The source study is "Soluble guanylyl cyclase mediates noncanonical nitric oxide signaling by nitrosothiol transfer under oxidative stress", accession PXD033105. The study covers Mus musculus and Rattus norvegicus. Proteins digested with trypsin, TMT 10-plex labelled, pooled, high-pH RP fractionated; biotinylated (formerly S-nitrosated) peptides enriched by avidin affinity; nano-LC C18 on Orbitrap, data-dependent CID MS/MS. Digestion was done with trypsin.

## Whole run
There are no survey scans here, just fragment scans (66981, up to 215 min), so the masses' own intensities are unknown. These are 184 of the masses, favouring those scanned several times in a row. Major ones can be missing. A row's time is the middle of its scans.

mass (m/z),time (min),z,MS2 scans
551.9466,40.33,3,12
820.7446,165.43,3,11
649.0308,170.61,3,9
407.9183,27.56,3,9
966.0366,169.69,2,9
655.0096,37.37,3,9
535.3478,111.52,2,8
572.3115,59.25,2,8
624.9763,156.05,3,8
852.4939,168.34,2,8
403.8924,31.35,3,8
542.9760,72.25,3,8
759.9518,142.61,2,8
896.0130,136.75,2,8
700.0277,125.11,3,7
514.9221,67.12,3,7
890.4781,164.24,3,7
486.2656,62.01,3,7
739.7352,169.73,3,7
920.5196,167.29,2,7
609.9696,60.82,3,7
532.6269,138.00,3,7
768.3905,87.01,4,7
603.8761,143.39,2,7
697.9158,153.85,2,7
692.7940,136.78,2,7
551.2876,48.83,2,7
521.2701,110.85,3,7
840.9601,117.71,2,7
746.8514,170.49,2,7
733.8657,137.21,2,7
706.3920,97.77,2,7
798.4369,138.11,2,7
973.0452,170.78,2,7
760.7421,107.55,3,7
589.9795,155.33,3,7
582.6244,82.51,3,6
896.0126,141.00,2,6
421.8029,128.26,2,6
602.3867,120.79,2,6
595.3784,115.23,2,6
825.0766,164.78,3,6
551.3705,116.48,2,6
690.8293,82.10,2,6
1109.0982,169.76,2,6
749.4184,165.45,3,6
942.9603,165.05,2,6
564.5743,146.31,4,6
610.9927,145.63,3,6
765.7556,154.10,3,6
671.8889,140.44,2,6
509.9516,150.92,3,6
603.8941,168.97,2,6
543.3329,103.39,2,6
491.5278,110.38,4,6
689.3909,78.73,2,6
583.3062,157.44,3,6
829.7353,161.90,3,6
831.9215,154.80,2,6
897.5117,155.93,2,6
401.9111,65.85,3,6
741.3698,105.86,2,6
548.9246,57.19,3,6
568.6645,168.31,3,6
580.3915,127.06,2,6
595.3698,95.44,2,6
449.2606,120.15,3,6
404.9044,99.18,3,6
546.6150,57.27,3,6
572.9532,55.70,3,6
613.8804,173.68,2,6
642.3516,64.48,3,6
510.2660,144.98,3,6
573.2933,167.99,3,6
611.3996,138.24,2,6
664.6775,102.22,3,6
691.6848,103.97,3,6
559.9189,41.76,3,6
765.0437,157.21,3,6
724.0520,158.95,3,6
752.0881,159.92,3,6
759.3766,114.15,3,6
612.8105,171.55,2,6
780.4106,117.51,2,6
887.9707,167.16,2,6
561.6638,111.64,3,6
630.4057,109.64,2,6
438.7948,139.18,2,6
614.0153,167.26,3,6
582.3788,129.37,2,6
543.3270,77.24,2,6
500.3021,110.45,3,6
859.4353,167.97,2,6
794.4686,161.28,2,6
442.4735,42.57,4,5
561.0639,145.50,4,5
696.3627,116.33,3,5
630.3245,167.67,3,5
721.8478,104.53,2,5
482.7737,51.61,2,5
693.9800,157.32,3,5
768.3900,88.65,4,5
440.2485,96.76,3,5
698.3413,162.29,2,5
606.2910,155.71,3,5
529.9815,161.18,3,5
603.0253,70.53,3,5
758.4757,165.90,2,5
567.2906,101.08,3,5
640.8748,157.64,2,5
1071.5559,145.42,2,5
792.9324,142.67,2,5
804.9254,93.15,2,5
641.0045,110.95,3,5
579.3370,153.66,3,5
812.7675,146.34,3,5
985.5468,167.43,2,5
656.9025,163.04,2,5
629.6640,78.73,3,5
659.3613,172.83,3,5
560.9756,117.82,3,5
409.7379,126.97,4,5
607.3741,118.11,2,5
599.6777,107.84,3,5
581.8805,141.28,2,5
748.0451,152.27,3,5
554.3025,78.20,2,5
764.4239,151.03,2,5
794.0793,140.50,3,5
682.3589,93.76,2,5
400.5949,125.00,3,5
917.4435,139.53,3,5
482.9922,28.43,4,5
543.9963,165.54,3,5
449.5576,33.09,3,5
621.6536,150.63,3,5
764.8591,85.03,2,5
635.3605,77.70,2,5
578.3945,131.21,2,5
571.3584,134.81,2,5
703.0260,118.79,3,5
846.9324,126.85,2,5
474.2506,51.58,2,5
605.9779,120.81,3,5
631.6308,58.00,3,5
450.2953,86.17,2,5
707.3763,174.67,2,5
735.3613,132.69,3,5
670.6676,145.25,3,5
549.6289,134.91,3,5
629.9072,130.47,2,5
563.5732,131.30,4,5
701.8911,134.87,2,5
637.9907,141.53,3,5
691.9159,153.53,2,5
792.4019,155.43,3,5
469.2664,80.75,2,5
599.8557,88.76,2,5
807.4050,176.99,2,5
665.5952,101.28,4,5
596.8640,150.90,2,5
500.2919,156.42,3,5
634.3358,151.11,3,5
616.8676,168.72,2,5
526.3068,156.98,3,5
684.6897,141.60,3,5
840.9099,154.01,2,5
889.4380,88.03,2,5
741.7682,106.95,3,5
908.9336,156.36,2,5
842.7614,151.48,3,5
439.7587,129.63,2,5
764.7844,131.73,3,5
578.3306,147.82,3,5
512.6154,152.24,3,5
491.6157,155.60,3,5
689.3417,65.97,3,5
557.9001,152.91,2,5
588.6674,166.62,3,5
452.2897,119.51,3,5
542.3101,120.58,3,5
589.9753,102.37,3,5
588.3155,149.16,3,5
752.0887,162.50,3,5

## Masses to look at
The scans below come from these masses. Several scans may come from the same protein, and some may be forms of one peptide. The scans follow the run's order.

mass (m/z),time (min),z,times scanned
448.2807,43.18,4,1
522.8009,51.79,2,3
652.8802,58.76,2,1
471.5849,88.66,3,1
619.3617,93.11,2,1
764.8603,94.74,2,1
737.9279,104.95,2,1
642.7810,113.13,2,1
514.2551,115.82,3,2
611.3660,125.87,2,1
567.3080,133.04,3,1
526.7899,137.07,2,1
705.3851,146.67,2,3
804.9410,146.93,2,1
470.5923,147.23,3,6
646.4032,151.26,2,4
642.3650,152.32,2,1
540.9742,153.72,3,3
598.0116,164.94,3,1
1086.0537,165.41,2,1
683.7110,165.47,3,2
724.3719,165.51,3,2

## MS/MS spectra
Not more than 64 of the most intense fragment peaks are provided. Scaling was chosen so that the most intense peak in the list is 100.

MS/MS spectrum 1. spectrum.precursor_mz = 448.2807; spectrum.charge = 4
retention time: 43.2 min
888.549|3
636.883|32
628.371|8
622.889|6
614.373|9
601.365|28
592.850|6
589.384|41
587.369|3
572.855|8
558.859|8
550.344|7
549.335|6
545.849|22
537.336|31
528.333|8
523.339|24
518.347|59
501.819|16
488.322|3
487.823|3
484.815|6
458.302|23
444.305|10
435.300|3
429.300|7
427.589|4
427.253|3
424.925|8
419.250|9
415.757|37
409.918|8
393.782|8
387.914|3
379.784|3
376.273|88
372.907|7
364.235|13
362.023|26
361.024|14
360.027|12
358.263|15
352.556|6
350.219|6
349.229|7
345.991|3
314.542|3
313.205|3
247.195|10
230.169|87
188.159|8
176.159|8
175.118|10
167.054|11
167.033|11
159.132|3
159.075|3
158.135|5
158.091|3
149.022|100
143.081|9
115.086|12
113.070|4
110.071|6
Best candidate: (tmt)-KK(tmt)AESAQAAAK(tmt), 90%; else K(tmt)K(tmt)AESAQAAAK(tmt), 5%
Too few site-determining ions to place the modification firmly.
From: Guanylate binding protein 1 (Gbp1, A0A8I6GE08, Rattus norvegicus)
Fragments explained for the leading candidate: 230.169 cleaved tag, 358.263 b1, 376.273 y1, 393.782 b3(2+), 424.925 b8(3+), 429.300 y2-H2O, 458.302 b4(2+), 501.819 b5(2+), 518.347 y3, 528.333 b6-H2O(2+), 537.336 b6(2+), 589.384 y4, 592.850 b7-NH3(2+), 601.365 b7(2+), 628.371 b8-NH3(2+), 636.883 b8(2+)

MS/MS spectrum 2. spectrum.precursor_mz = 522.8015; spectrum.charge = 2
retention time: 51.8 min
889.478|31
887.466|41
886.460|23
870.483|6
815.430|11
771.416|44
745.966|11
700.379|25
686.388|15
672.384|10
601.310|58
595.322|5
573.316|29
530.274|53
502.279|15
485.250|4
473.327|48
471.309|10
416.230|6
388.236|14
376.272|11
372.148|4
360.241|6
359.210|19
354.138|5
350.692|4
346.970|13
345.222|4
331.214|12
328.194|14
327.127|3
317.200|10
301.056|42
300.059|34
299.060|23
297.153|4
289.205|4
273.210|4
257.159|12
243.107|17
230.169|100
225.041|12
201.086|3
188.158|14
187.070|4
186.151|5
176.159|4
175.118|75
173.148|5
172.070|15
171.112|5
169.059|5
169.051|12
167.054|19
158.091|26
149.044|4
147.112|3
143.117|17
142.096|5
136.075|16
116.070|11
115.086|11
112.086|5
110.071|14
Best candidate: (tmt)-EGNAVAVR, 99%
From: Scaffold protein ILK (Ilk, Q99J82, Rattus norvegicus)
Peaks accounted for: 112.086 imm. R-NH3, 158.091 y1-NH3, 175.118 y1, 230.169 cleaved tag, 243.107 internal GNA, 257.159 y2-NH3, 328.194 y3-NH3, 331.214 a1, 345.222 y3, 359.210 b1, 388.236 a2, 416.230 b2, 502.279 a3, 530.274 b3, 573.316 a4, 601.310 b4, 672.384 a5, 686.388 y7, 700.379 b5, 771.416 b6, 870.483 b7

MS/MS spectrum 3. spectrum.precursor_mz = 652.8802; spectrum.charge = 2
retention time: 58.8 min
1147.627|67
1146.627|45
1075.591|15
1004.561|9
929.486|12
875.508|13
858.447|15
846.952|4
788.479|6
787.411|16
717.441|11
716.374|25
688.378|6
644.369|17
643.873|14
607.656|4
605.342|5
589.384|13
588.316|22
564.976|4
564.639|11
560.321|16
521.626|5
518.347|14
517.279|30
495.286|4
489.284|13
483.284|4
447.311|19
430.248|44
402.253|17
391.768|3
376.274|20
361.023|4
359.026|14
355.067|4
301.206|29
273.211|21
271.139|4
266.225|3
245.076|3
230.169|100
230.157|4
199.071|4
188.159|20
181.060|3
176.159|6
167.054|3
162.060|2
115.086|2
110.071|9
Compared with scan 1, the neutral mass is about 485.35 Da lighter. The peaks in common include that scan's y1, y3 and y4.
Best candidate: (tmt)-AESAQAAAK(tmt), 99%
From: Guanylate binding protein 1 (Gbp1, A0A8I6GE08, Rattus norvegicus)
Peaks accounted for: 230.169 cleaved tag, 271.139 internal AQA, 273.211 a1, 301.206 b1, 376.274 y1, 402.253 a2, 430.248 b2, 447.311 y2, 489.284 a3, 517.279 b3, 518.347 y3, 560.321 a4, 588.316 b4, 589.384 y4, 643.873 parent-H2O(2+), 644.369 parent-NH3(2+), 688.378 a5, 716.374 b5, 717.441 y5, 787.411 b6, 788.479 y6, 858.447 b7, 875.508 y7, 929.486 b8, 1004.561 y8

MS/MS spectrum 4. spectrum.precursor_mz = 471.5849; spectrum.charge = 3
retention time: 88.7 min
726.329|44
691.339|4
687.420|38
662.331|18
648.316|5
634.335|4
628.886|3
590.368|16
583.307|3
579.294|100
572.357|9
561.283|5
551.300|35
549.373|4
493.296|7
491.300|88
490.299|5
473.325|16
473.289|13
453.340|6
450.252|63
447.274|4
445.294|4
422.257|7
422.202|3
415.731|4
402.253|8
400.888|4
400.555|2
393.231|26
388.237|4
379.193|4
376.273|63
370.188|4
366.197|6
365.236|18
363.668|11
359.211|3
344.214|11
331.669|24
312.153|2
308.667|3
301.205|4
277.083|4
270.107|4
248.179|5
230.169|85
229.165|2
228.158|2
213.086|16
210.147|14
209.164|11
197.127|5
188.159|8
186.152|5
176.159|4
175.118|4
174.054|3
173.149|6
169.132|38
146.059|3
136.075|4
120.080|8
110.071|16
Best candidate: (tmt)-YGEM(ox)PVDK(tmt), 99%
From: Scaffold protein ILK (Ilk, Q99J82, Rattus norvegicus)
Peaks accounted for: 136.075 imm. Y, 169.132 internal PV-CO, 197.127 internal PV, 230.169 cleaved tag, 277.083 internal EM(ox), 312.153 internal PVD, 344.214 y4(2+), 365.236 a1, 376.273 y1, 393.231 b1, 422.257 a2, 450.252 b2, 473.289 y2-H2O, 491.300 y2, 551.300 a3, 561.283 b3-H2O, 572.357 y3-H2O, 579.294 b3, 590.368 y3, 662.331 b4-CH4SO, 687.420 y4, 726.329 b4

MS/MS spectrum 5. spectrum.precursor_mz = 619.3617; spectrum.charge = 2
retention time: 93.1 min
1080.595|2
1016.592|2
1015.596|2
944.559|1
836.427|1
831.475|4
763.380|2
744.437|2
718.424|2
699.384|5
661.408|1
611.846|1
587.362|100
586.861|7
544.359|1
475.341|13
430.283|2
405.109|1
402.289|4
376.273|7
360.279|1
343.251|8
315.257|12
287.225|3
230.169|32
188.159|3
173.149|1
Best candidate: (tmt)-ISM(ox)ADVK(tmt), 99%
From: Scaffold protein ILK (Ilk, Q99J82, Rattus norvegicus)
Peaks accounted for: 230.169 cleaved tag, 315.257 a1, 343.251 b1, 376.273 y1, 402.289 a2, 430.283 b2, 475.341 y2, 587.362 parent-CH4SO(2+), 661.408 y4, 699.384 b5-CH4SO, 744.437 y5-CH4SO, 763.380 b5, 831.475 y6-CH4SO

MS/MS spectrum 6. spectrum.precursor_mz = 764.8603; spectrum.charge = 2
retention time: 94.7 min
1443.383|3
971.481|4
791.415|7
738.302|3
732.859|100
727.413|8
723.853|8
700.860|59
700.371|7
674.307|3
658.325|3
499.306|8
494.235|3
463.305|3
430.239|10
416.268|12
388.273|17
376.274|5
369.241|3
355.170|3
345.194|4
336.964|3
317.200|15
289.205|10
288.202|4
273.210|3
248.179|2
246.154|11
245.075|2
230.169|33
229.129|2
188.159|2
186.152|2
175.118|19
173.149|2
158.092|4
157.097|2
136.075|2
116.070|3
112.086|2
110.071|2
Best candidate: (tmt)-SVM(ox)IDEDM(ox)TAR, 99%
From: Scaffold protein ILK (Ilk, Q99J82, Rattus norvegicus)
Peaks accounted for: 112.086 imm. R-NH3, 158.092 y1-NH3, 175.118 y1, 229.129 y2-NH3, 230.169 cleaved tag, 246.154 y2, 289.205 a1, 317.200 b1, 388.273 a2, 416.268 b2, 430.239 y4-CH4SO, 494.235 y4, 499.306 b3-CH4SO, 674.307 y6-CH4SO, 727.413 b5-CH4SO, 732.859 parent-CH4SO(2+), 738.302 y6, 791.415 b5, 971.481 b7-CH4SO

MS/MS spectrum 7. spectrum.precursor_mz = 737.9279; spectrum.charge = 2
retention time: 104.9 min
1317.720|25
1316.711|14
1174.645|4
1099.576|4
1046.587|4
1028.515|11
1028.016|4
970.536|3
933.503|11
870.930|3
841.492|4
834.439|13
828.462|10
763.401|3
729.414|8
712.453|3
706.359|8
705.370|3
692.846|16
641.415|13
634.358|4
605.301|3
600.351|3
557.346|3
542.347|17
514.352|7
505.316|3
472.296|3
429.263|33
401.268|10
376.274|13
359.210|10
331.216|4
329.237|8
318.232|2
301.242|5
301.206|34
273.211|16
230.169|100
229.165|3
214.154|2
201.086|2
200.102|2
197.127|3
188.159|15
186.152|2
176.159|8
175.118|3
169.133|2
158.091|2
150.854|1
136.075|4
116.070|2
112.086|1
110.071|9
Best candidate: (tmt)-AQLVAEQ(deam)EK(tmt), 99%
From: Guanylate binding protein 1 (Gbp1, A0A8I6GE08, Rattus norvegicus)
Peaks accounted for: 201.086 internal AE, 230.169 cleaved tag, 273.211 a1, 301.206 b1, 376.274 y1, 401.268 a2, 429.263 b2, 505.316 y2, 514.352 a3, 542.347 b3, 634.358 y3, 641.415 b4, 712.453 b5, 729.414 parent-NH3(2+), 763.401 y4, 834.439 y5, 841.492 b6, 933.503 y6, 970.536 b7, 1046.587 y7, 1099.576 b8, 1174.645 y8

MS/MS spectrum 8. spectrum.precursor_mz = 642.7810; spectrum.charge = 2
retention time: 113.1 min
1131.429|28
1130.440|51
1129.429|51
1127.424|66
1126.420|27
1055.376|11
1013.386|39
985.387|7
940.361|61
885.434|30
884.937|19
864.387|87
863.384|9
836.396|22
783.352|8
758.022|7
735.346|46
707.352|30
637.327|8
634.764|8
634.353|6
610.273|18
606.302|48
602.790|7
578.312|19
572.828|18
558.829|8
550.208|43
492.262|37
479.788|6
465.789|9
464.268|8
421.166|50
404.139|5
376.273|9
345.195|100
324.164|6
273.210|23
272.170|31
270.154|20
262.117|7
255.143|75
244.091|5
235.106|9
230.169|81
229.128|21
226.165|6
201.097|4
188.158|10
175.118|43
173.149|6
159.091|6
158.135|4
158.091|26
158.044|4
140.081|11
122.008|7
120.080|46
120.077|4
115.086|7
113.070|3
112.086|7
Best candidate: (tmt)-DFNEEC(mmts)PR, 99%
From: Scaffold protein ILK (Ilk, Q99J82, Rattus norvegicus)
Peaks accounted for: 112.086 imm. R-NH3, 120.080 imm. F, 158.091 y1-NH3, 175.118 y1, 230.169 cleaved tag, 244.091 internal NE, 255.143 y2-NH3, 262.117 internal FN, 272.170 y2, 345.195 b1, 404.139 y3-NH3, 421.166 y3, 464.268 a2, 492.262 b2, 550.208 y4, 578.312 a3, 606.302 b3, 707.352 a4, 735.346 b4, 836.396 a5, 864.387 b5, 940.361 y7, 985.387 a6, 1013.386 b6

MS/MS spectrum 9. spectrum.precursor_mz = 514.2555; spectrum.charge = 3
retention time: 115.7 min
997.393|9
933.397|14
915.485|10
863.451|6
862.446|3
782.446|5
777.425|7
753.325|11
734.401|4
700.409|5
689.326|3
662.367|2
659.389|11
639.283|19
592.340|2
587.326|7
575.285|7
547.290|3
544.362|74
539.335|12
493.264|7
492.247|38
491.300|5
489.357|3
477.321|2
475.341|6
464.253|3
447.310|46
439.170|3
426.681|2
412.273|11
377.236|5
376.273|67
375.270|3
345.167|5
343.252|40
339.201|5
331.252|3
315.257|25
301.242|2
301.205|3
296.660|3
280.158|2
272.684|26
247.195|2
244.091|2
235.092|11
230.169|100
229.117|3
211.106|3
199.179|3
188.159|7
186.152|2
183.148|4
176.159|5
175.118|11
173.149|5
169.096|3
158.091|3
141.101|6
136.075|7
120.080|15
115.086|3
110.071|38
Best candidate: (tmt)-IC(mmts)M(ox)NEDPAK(tmt), 99%
From: Scaffold protein ILK (Ilk, Q99J82, Rattus norvegicus)
Peaks accounted for: 141.101 internal PA-CO, 169.096 internal PA, 230.169 cleaved tag, 244.091 internal NE, 272.684 y3(2+), 315.257 a1, 343.252 b1, 376.273 y1, 447.310 y2, 464.253 a2, 492.247 b2, 544.362 y3, 575.285 b3-CH4SO, 639.283 b3, 659.389 y4, 689.326 b4-CH4SO, 753.325 b4, 933.397 b6-CH4SO, 997.393 b6

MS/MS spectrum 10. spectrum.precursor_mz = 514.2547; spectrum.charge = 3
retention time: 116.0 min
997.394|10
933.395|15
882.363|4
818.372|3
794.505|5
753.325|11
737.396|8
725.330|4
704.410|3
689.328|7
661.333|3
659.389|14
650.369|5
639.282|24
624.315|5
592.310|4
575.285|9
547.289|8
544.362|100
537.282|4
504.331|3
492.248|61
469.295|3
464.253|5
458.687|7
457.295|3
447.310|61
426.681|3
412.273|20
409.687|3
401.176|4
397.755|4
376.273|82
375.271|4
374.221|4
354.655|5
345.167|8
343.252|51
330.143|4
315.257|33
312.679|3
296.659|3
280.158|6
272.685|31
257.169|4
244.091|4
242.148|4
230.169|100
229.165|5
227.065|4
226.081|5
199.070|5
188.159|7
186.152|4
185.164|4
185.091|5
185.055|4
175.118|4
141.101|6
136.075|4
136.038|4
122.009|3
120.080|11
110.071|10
Same precursor as scan 9 and at about the same time. Shared peaks include that scan's b3, b4, b6, y1, y2, y3, y3(2+) and y4.
Best candidate: (tmt)-IC(mmts)M(ox)NEDPAK(tmt), 99%
From: Scaffold protein ILK (Ilk, Q99J82, Rattus norvegicus)
Peaks accounted for: 226.081 internal NE-H2O, 230.169 cleaved tag, 244.091 internal NE, 272.685 y3(2+), 315.257 a1, 343.252 b1, 376.273 y1, 447.310 y2, 464.253 a2, 492.248 b2, 544.362 y3, 575.285 b3-CH4SO, 639.282 b3, 659.389 y4, 689.328 b4-CH4SO, 725.330 a4, 753.325 b4, 818.372 b5-CH4SO, 882.363 b5, 933.395 b6-CH4SO, 997.394 b6

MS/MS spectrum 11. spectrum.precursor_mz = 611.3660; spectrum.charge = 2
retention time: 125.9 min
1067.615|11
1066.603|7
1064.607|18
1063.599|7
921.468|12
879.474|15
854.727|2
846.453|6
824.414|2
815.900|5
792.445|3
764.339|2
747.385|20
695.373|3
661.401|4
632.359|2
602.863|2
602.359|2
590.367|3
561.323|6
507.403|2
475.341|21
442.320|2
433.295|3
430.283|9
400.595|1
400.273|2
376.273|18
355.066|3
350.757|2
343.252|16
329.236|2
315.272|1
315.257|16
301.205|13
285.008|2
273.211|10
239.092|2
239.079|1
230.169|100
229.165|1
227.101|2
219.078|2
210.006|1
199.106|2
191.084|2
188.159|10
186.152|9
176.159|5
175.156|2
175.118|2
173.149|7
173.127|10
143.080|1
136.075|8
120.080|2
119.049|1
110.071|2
Compared with scan 5, this peptide measures about 15.99 Da lighter. Shared peaks include scan 5's b1, b2, y1, y2 and y4. Moved by the same mass: scan 5's b5 to 747.385.
Best candidate: (tmt)-ISMADVK(tmt), 99%
From: Scaffold protein ILK (Ilk, Q99J82, Rattus norvegicus)
Peaks accounted for: 230.169 cleaved tag, 315.257 a1, 343.252 b1, 376.273 y1, 430.283 b2, 475.341 y2, 561.323 b3, 590.367 y3, 602.359 parent-H2O(2+), 602.863 parent-H2O(2+) M+1, 632.359 b4, 661.401 y4, 747.385 b5, 792.445 y5, 846.453 b6, 879.474 y6

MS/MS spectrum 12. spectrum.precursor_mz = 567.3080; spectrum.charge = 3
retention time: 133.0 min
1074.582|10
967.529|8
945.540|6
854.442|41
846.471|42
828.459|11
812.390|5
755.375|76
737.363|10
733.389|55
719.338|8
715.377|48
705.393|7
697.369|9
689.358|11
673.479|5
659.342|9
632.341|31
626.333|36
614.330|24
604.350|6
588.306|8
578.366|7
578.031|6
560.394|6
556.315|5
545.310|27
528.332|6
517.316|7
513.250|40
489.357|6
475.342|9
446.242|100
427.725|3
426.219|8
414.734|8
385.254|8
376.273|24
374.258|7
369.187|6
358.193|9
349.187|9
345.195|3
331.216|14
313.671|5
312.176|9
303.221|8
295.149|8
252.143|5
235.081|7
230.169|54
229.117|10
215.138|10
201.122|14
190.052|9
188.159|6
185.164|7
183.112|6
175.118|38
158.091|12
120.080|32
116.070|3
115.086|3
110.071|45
Best candidate: (tmt)-TDVSTLVELSNHR, 99%
From: Rho-related GTP-binding protein RhoE (Rnd3, Q6SA80, Rattus norvegicus)
Peaks accounted for: 110.071 imm. H, 158.091 y1-NH3, 175.118 y1, 183.112 internal LS-H2O, 201.122 internal LS, 215.138 internal TL, 229.117 internal VE, 230.169 cleaved tag, 295.149 y2-NH3, 303.221 a1, 312.176 y2, 313.671 y5(2+), 331.216 b1, 369.187 y6-H2O(2+), 426.219 y3, 427.725 y7(2+), 446.242 b2, 513.250 y4, 517.316 a3, 545.310 b3, 604.350 a4, 614.330 b4-H2O, 626.333 y5, 632.341 b4, 705.393 a5, 715.377 b5-H2O, 733.389 b5, 737.363 y6-H2O, 755.375 y6, 828.459 b6-H2O, 846.471 b6, 854.442 y7, 945.540 b7, 967.529 y8, 1074.582 b8

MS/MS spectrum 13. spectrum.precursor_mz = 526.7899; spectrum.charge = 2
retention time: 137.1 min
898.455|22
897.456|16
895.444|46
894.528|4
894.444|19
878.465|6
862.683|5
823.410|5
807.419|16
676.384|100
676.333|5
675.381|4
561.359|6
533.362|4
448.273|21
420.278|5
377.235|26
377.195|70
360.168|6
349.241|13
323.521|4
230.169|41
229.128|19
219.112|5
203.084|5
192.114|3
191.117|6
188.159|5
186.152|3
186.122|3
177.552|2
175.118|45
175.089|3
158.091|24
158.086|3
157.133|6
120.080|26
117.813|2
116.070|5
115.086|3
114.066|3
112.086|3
Best candidate: (tmt)-FALDMAR, 99%
From: Scaffold protein ILK (Ilk, Q99J82, Rattus norvegicus)
Peaks accounted for: 112.086 imm. R-NH3, 120.080 imm. F, 158.091 y1-NH3, 175.089 internal MA-CO, 175.118 y1, 203.084 internal MA, 229.128 y2-NH3, 230.169 cleaved tag, 349.241 a1, 360.168 y3-NH3, 377.195 y3, 377.235 b1, 420.278 a2, 448.273 b2, 533.362 a3, 561.359 b3, 676.333 y6, 676.384 b4, 807.419 b5, 878.465 b6

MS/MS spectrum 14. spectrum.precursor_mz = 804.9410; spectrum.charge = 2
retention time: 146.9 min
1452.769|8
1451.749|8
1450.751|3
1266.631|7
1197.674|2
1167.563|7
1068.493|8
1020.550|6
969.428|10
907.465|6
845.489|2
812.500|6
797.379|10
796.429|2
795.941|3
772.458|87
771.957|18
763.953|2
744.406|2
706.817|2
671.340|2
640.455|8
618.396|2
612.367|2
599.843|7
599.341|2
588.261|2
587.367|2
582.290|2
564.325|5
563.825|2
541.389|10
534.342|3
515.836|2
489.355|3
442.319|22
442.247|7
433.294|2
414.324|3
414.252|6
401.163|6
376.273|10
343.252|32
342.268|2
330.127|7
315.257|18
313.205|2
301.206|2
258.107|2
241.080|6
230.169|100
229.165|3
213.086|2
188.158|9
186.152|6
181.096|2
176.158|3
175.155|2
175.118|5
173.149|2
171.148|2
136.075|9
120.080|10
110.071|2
Best candidate: (tmt)-IVVVGDSQC(mmts)GK(tmt), 99%
From: Rho-related GTP-binding protein RhoE (Rnd3, Q6SA80, Rattus norvegicus)
Peaks accounted for: 230.169 cleaved tag, 315.257 a1, 343.252 b1, 376.273 y1, 414.324 a2, 433.294 y2, 442.319 b2, 541.389 b3, 582.290 y3, 640.455 b4, 795.941 parent-H2O(2+), 796.429 parent-NH3(2+), 797.379 y5, 812.500 b6, 969.428 y7, 1068.493 y8, 1167.563 y9, 1266.631 y10

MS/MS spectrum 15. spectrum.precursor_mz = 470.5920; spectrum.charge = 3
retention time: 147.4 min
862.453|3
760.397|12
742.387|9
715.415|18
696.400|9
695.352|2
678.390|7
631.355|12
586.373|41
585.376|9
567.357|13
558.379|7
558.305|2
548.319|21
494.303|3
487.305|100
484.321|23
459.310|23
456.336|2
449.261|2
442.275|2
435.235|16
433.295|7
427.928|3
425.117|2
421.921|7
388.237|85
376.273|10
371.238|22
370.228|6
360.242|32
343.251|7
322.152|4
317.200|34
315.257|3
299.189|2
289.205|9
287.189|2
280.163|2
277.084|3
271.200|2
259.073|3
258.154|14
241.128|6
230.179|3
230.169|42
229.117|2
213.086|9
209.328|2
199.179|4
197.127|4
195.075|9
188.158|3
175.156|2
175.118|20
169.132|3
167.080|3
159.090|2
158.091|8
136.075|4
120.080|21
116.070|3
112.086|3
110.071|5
Best candidate: (tmt)-SAVVEM(ox)LIM(ox)R, 99%
From: Scaffold protein ILK (Ilk, Q99J82, Rattus norvegicus)
Peaks accounted for: 112.086 imm. R-NH3, 158.091 y1-NH3, 175.118 y1, 229.117 internal VE, 230.169 cleaved tag, 258.154 y2-CH4SO, 259.073 internal EM(ox)-H2O, 277.084 internal EM(ox), 289.205 a1, 317.200 b1, 322.152 y2, 360.242 a2, 370.228 b2-H2O, 371.238 y3-CH4SO, 388.237 b2, 435.235 y3, 449.261 parent-CH4SO(3+), 459.310 a3, 484.321 y4-CH4SO, 487.305 b3, 548.319 y4, 558.379 a4, 586.373 b4, 631.355 y5-CH4SO, 695.352 y5, 715.415 b5, 760.397 y6-CH4SO, 862.453 b6

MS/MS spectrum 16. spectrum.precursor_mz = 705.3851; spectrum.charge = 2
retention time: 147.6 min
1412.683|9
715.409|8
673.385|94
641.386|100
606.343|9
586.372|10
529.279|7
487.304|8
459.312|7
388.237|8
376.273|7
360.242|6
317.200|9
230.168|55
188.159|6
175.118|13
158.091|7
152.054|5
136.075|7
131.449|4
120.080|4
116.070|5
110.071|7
The same neutral mass as scan 15, in a different charge state and at about the same time. The peaks in common include that scan's b1, b2, b3, b4, b5 and y1.
Best candidate: (tmt)-SAVVEM(ox)LIM(ox)R, 99%
From: Scaffold protein ILK (Ilk, Q99J82, Rattus norvegicus)
Peaks accounted for: 158.091 y1-NH3, 175.118 y1, 230.168 cleaved tag, 317.200 b1, 360.242 a2, 388.237 b2, 459.312 a3, 487.304 b3, 586.372 b4, 673.385 parent-CH4SO(2+), 715.409 b5

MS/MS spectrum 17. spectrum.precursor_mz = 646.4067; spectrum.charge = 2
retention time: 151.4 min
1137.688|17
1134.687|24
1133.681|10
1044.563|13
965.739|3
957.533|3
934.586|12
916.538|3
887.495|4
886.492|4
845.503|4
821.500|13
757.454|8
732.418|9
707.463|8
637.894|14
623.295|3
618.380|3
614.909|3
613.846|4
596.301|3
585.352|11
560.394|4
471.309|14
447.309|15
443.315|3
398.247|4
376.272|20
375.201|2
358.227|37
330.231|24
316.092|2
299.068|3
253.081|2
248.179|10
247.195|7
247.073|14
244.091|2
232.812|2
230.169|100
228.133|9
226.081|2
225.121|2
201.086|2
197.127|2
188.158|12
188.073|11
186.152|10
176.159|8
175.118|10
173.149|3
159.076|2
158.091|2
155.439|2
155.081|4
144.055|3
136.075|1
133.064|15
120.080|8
Best candidate: (tmt)-QLNFLAK(tmt), 99%
From: Scaffold protein ILK (Ilk, Q99J82, Rattus norvegicus)
Peaks accounted for: 120.080 imm. F, 230.169 cleaved tag, 330.231 a1, 358.227 b1, 375.201 internal LNF, 376.272 y1, 443.315 a2, 447.309 y2, 471.309 b2, 560.394 y3, 585.352 b3, 637.894 parent-NH3(2+), 707.463 y4, 732.418 b4, 821.500 y5, 845.503 b5, 916.538 b6, 934.586 y6

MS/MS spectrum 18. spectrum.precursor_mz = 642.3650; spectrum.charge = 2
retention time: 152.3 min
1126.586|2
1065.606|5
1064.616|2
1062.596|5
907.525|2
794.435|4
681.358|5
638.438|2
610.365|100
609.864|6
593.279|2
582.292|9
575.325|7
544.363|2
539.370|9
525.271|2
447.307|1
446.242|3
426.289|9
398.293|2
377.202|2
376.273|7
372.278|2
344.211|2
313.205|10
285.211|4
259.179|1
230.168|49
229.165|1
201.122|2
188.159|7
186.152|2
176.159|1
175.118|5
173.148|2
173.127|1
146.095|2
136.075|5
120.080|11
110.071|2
Best candidate: (tmt)-M(ox)LLVGC(mmts)K(tmt), 90%
From: Rho-related GTP-binding protein RhoE (Rnd3, Q6SA80, Rattus norvegicus)
Peaks accounted for: 230.168 cleaved tag, 376.273 y1, 377.202 b1, 426.289 b2-CH4SO, 525.271 y2, 539.370 b3-CH4SO, 582.292 y3, 610.365 parent-CH4SO(2+), 638.438 b4-CH4SO, 681.358 y4, 794.435 y5, 907.525 y6

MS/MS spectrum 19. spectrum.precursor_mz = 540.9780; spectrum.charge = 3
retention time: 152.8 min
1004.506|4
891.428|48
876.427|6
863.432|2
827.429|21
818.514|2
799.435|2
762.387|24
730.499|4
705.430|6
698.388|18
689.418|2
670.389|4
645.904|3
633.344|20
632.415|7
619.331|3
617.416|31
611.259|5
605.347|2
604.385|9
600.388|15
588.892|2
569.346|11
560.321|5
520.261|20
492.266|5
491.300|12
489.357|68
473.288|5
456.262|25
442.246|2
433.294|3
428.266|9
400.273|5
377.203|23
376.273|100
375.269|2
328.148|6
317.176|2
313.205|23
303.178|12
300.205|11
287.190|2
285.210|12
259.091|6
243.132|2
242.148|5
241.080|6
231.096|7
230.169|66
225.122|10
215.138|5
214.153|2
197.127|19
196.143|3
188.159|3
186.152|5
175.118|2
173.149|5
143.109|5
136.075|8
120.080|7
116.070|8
Best candidate: unidentified

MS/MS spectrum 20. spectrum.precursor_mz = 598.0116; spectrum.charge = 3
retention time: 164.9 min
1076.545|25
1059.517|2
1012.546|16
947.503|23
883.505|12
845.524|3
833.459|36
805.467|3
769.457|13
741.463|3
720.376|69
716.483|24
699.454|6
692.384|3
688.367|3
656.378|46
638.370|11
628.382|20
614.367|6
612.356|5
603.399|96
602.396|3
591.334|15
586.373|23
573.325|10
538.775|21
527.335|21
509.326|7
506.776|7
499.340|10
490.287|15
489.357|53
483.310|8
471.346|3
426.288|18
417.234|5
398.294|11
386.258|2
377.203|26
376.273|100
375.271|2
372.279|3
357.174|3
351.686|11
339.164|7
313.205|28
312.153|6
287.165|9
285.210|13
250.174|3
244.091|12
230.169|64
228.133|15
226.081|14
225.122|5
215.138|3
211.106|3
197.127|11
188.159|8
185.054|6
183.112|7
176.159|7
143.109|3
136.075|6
Best candidate: (tmt)-M(ox)LTELNELNLK(tmt), 99%
From: Guanylate binding protein 1 (Gbp1, A0A8I6GE08, Rattus norvegicus)
Peaks accounted for: 197.127 internal LT-H2O, 215.138 internal LT, 226.081 internal NE-H2O, 228.133 internal LN, 230.169 cleaved tag, 244.091 internal NE, 339.164 internal ELN-H2O, 357.174 internal ELN, 376.273 y1, 377.203 b1, 426.288 b2-CH4SO, 471.346 y2-H2O, 489.357 y2, 490.287 b2, 527.335 b3-CH4SO, 573.325 b3-H2O, 586.373 y3-NH3, 591.334 b3, 603.399 y3, 656.378 b4-CH4SO, 692.384 a4, 699.454 y4-NH3, 716.483 y4, 720.376 b4, 769.457 b5-CH4SO, 805.467 a5, 833.459 b5, 845.524 y5, 883.505 b6-CH4SO, 947.503 b6, 1012.546 b7-CH4SO, 1059.517 b7-NH3, 1076.545 b7

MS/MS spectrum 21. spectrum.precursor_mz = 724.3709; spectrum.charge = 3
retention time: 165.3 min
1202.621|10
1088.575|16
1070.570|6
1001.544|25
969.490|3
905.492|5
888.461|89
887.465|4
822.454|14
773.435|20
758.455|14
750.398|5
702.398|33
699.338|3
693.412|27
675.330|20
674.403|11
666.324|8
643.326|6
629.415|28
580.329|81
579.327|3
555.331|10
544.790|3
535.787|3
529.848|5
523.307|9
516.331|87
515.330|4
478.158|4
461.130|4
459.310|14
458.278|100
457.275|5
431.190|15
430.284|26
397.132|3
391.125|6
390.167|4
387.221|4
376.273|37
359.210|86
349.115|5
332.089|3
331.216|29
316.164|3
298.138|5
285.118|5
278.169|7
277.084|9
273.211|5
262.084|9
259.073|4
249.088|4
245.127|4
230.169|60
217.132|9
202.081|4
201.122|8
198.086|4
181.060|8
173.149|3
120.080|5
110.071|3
Best candidate: (tmt)-EVPFADLSNM(ox)EIGM(ox)K(tmt), 99%
From: Scaffold protein ILK (Ilk, Q99J82, Rattus norvegicus)
Peaks accounted for: 120.080 imm. F, 201.122 internal LS, 202.081 internal SN, 217.132 internal PF-CO, 230.169 cleaved tag, 245.127 internal PF, 249.088 internal M(ox)E-CO, 259.073 internal M(ox)E-H2O, 262.084 internal NM(ox), 277.084 internal M(ox)E, 316.164 internal PFA, 331.216 a1, 349.115 internal SNM(ox), 359.210 b1, 376.273 y1, 390.167 internal M(ox)EI, 391.125 internal NM(ox)E, 430.284 a2, 431.190 internal PFAD, 458.278 b2, 459.310 y2-CH4SO, 478.158 internal SNM(ox)E, 516.331 y3-CH4SO, 523.307 y2, 555.331 b3, 580.329 y3, 629.415 y4-CH4SO, 674.403 a4, 693.412 y4, 702.398 b4, 758.455 y5-CH4SO, 773.435 b5, 822.454 y5, 888.461 b6, 905.492 y6-CH4SO, 969.490 y6, 1001.544 b7, 1070.570 b8-H2O, 1088.575 b8, 1202.621 b9

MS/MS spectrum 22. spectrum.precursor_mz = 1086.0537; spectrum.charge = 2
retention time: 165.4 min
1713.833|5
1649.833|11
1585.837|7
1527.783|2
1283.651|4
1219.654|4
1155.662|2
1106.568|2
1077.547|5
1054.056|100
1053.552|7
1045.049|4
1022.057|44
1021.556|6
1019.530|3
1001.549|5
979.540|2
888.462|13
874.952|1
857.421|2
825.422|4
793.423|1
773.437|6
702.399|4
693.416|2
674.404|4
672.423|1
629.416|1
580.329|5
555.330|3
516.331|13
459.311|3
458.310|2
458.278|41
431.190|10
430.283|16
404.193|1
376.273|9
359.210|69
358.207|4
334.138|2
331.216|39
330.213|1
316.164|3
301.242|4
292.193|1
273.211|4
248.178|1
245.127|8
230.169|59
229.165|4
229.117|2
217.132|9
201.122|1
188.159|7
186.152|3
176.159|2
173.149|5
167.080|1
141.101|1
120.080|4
The same neutral mass as scan 21, at another charge and at about the same time. Recurring here: scan 21's b3, b4, b5, b6, b7, y1, y3 and y4.
Best candidate: (tmt)-EVPFADLSNM(ox)EIGM(ox)K(tmt), 99%
From: Scaffold protein ILK (Ilk, Q99J82, Rattus norvegicus)
Peaks accounted for: 120.080 imm. F, 230.169 cleaved tag, 316.164 internal PFA, 331.216 a1, 334.138 internal FAD, 359.210 b1, 376.273 y1, 430.283 a2, 431.190 internal PFAD, 458.278 b2, 459.311 y2-CH4SO, 516.331 y3-CH4SO, 555.330 b3, 580.329 y3, 629.416 y4-CH4SO, 674.404 a4, 693.416 y4, 702.399 b4, 773.437 b5, 825.422 y13-CH4SO(2+), 857.421 y13(2+), 888.462 b6, 1001.549 b7, 1019.530 y7-CH4SO, 1054.056 parent-CH4SO(2+), 1077.547 parent-NH3(2+), 1106.568 y8-CH4SO, 1219.654 y9-CH4SO, 1283.651 y9, 1527.783 b12-CH4SO, 1649.833 y13-CH4SO, 1713.833 y13

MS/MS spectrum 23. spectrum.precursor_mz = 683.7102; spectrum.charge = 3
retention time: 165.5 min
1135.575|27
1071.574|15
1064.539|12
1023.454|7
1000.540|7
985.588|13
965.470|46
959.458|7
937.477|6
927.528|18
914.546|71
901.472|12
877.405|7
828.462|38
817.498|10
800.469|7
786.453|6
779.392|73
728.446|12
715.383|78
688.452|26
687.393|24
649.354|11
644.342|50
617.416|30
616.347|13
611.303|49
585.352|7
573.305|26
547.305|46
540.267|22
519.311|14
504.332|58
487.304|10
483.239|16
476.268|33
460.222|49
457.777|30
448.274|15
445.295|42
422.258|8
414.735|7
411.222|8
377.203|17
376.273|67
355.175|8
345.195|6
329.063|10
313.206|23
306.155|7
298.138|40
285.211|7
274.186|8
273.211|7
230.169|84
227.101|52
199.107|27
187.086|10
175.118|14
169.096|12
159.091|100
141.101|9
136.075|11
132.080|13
Best candidate: (tmt)-M(ox)YAPAWVAPEALQK(tmt), 99%
From: Scaffold protein ILK (Ilk, Q99J82, Rattus norvegicus)
Peaks accounted for: 136.075 imm. Y, 141.101 internal AP-CO, 159.091 imm. W, 169.096 internal AP, 199.107 internal PE-CO, 227.101 internal PE, 230.169 cleaved tag, 298.138 internal APE, 355.175 internal PAW, 376.273 y1, 377.203 b1, 411.222 internal PEAL, 457.777 y6(2+), 476.268 b2-CH4SO, 487.304 y2-NH3, 504.332 y2, 540.267 b2, 547.305 b3-CH4SO, 611.303 b3, 617.416 y3, 688.452 y4, 779.392 b5, 800.469 y5-NH3, 817.498 y5, 901.472 b6-CH4SO, 914.546 y6, 937.477 a6, 965.470 b6, 985.588 y7, 1000.540 b7-CH4SO, 1064.539 b7, 1071.574 b8-CH4SO, 1135.575 b8

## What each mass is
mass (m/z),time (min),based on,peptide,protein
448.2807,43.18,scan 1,(tmt)-KK(tmt)AESAQAAAK(tmt) (site uncertain),Gbp1
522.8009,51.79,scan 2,(tmt)-EGNAVAVR,Ilk
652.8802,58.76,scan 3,(tmt)-AESAQAAAK(tmt),Gbp1
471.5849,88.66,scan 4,(tmt)-YGEM(ox)PVDK(tmt),Ilk
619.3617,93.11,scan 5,(tmt)-ISM(ox)ADVK(tmt),Ilk
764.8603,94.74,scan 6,(tmt)-SVM(ox)IDEDM(ox)TAR,Ilk
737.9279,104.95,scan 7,(tmt)-AQLVAEQ(deam)EK(tmt),Gbp1
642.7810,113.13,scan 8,(tmt)-DFNEEC(mmts)PR,Ilk
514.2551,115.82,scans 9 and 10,(tmt)-IC(mmts)M(ox)NEDPAK(tmt),Ilk
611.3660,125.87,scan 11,(tmt)-ISMADVK(tmt),Ilk
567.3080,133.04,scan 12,(tmt)-TDVSTLVELSNHR,Rnd3
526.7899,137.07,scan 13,(tmt)-FALDMAR,Ilk
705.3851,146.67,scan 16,(tmt)-SAVVEM(ox)LIM(ox)R,Ilk
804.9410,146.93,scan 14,(tmt)-IVVVGDSQC(mmts)GK(tmt),Rnd3
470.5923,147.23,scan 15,(tmt)-SAVVEM(ox)LIM(ox)R,Ilk
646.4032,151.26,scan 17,(tmt)-QLNFLAK(tmt),Ilk
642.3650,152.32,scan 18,(tmt)-M(ox)LLVGC(mmts)K(tmt),Rnd3
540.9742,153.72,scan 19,unassigned,-
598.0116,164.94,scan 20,(tmt)-M(ox)LTELNELNLK(tmt),Gbp1
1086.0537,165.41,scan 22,(tmt)-EVPFADLSNM(ox)EIGM(ox)K(tmt),Ilk
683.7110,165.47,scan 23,(tmt)-M(ox)YAPAWVAPEALQK(tmt),Ilk
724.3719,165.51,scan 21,(tmt)-EVPFADLSNM(ox)EIGM(ox)K(tmt),Ilk

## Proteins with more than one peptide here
- Scans 1, 3, 7 and 20: 4 peptides of Guanylate binding protein 1 (Gbp1, A0A8I6GE08, Rattus norvegicus). These scans cover residues 495-505, 632-640 and 696-706 of its 780 residues.
- Scans 2, 4, 5, 6, 8, 9, 10, 11, 13, 15, 16, 17, 21, 22 and 23: 11 peptides of Scaffold protein ILK (Ilk, Q99J82, Rattus norvegicus). These scans cover residues 10-17, 47-56, 132-139, 192-198, 234-241, 297-303, 324-341, 350-363, 389-403 and 427-435 of its 452 residues.
- Scans 12, 14 and 18: 3 peptides of Rho-related GTP-binding protein RhoE (Rnd3, Q6SA80, Rattus norvegicus). These scans cover residues 26-36, 130-136 and 141-153 of its 244 residues.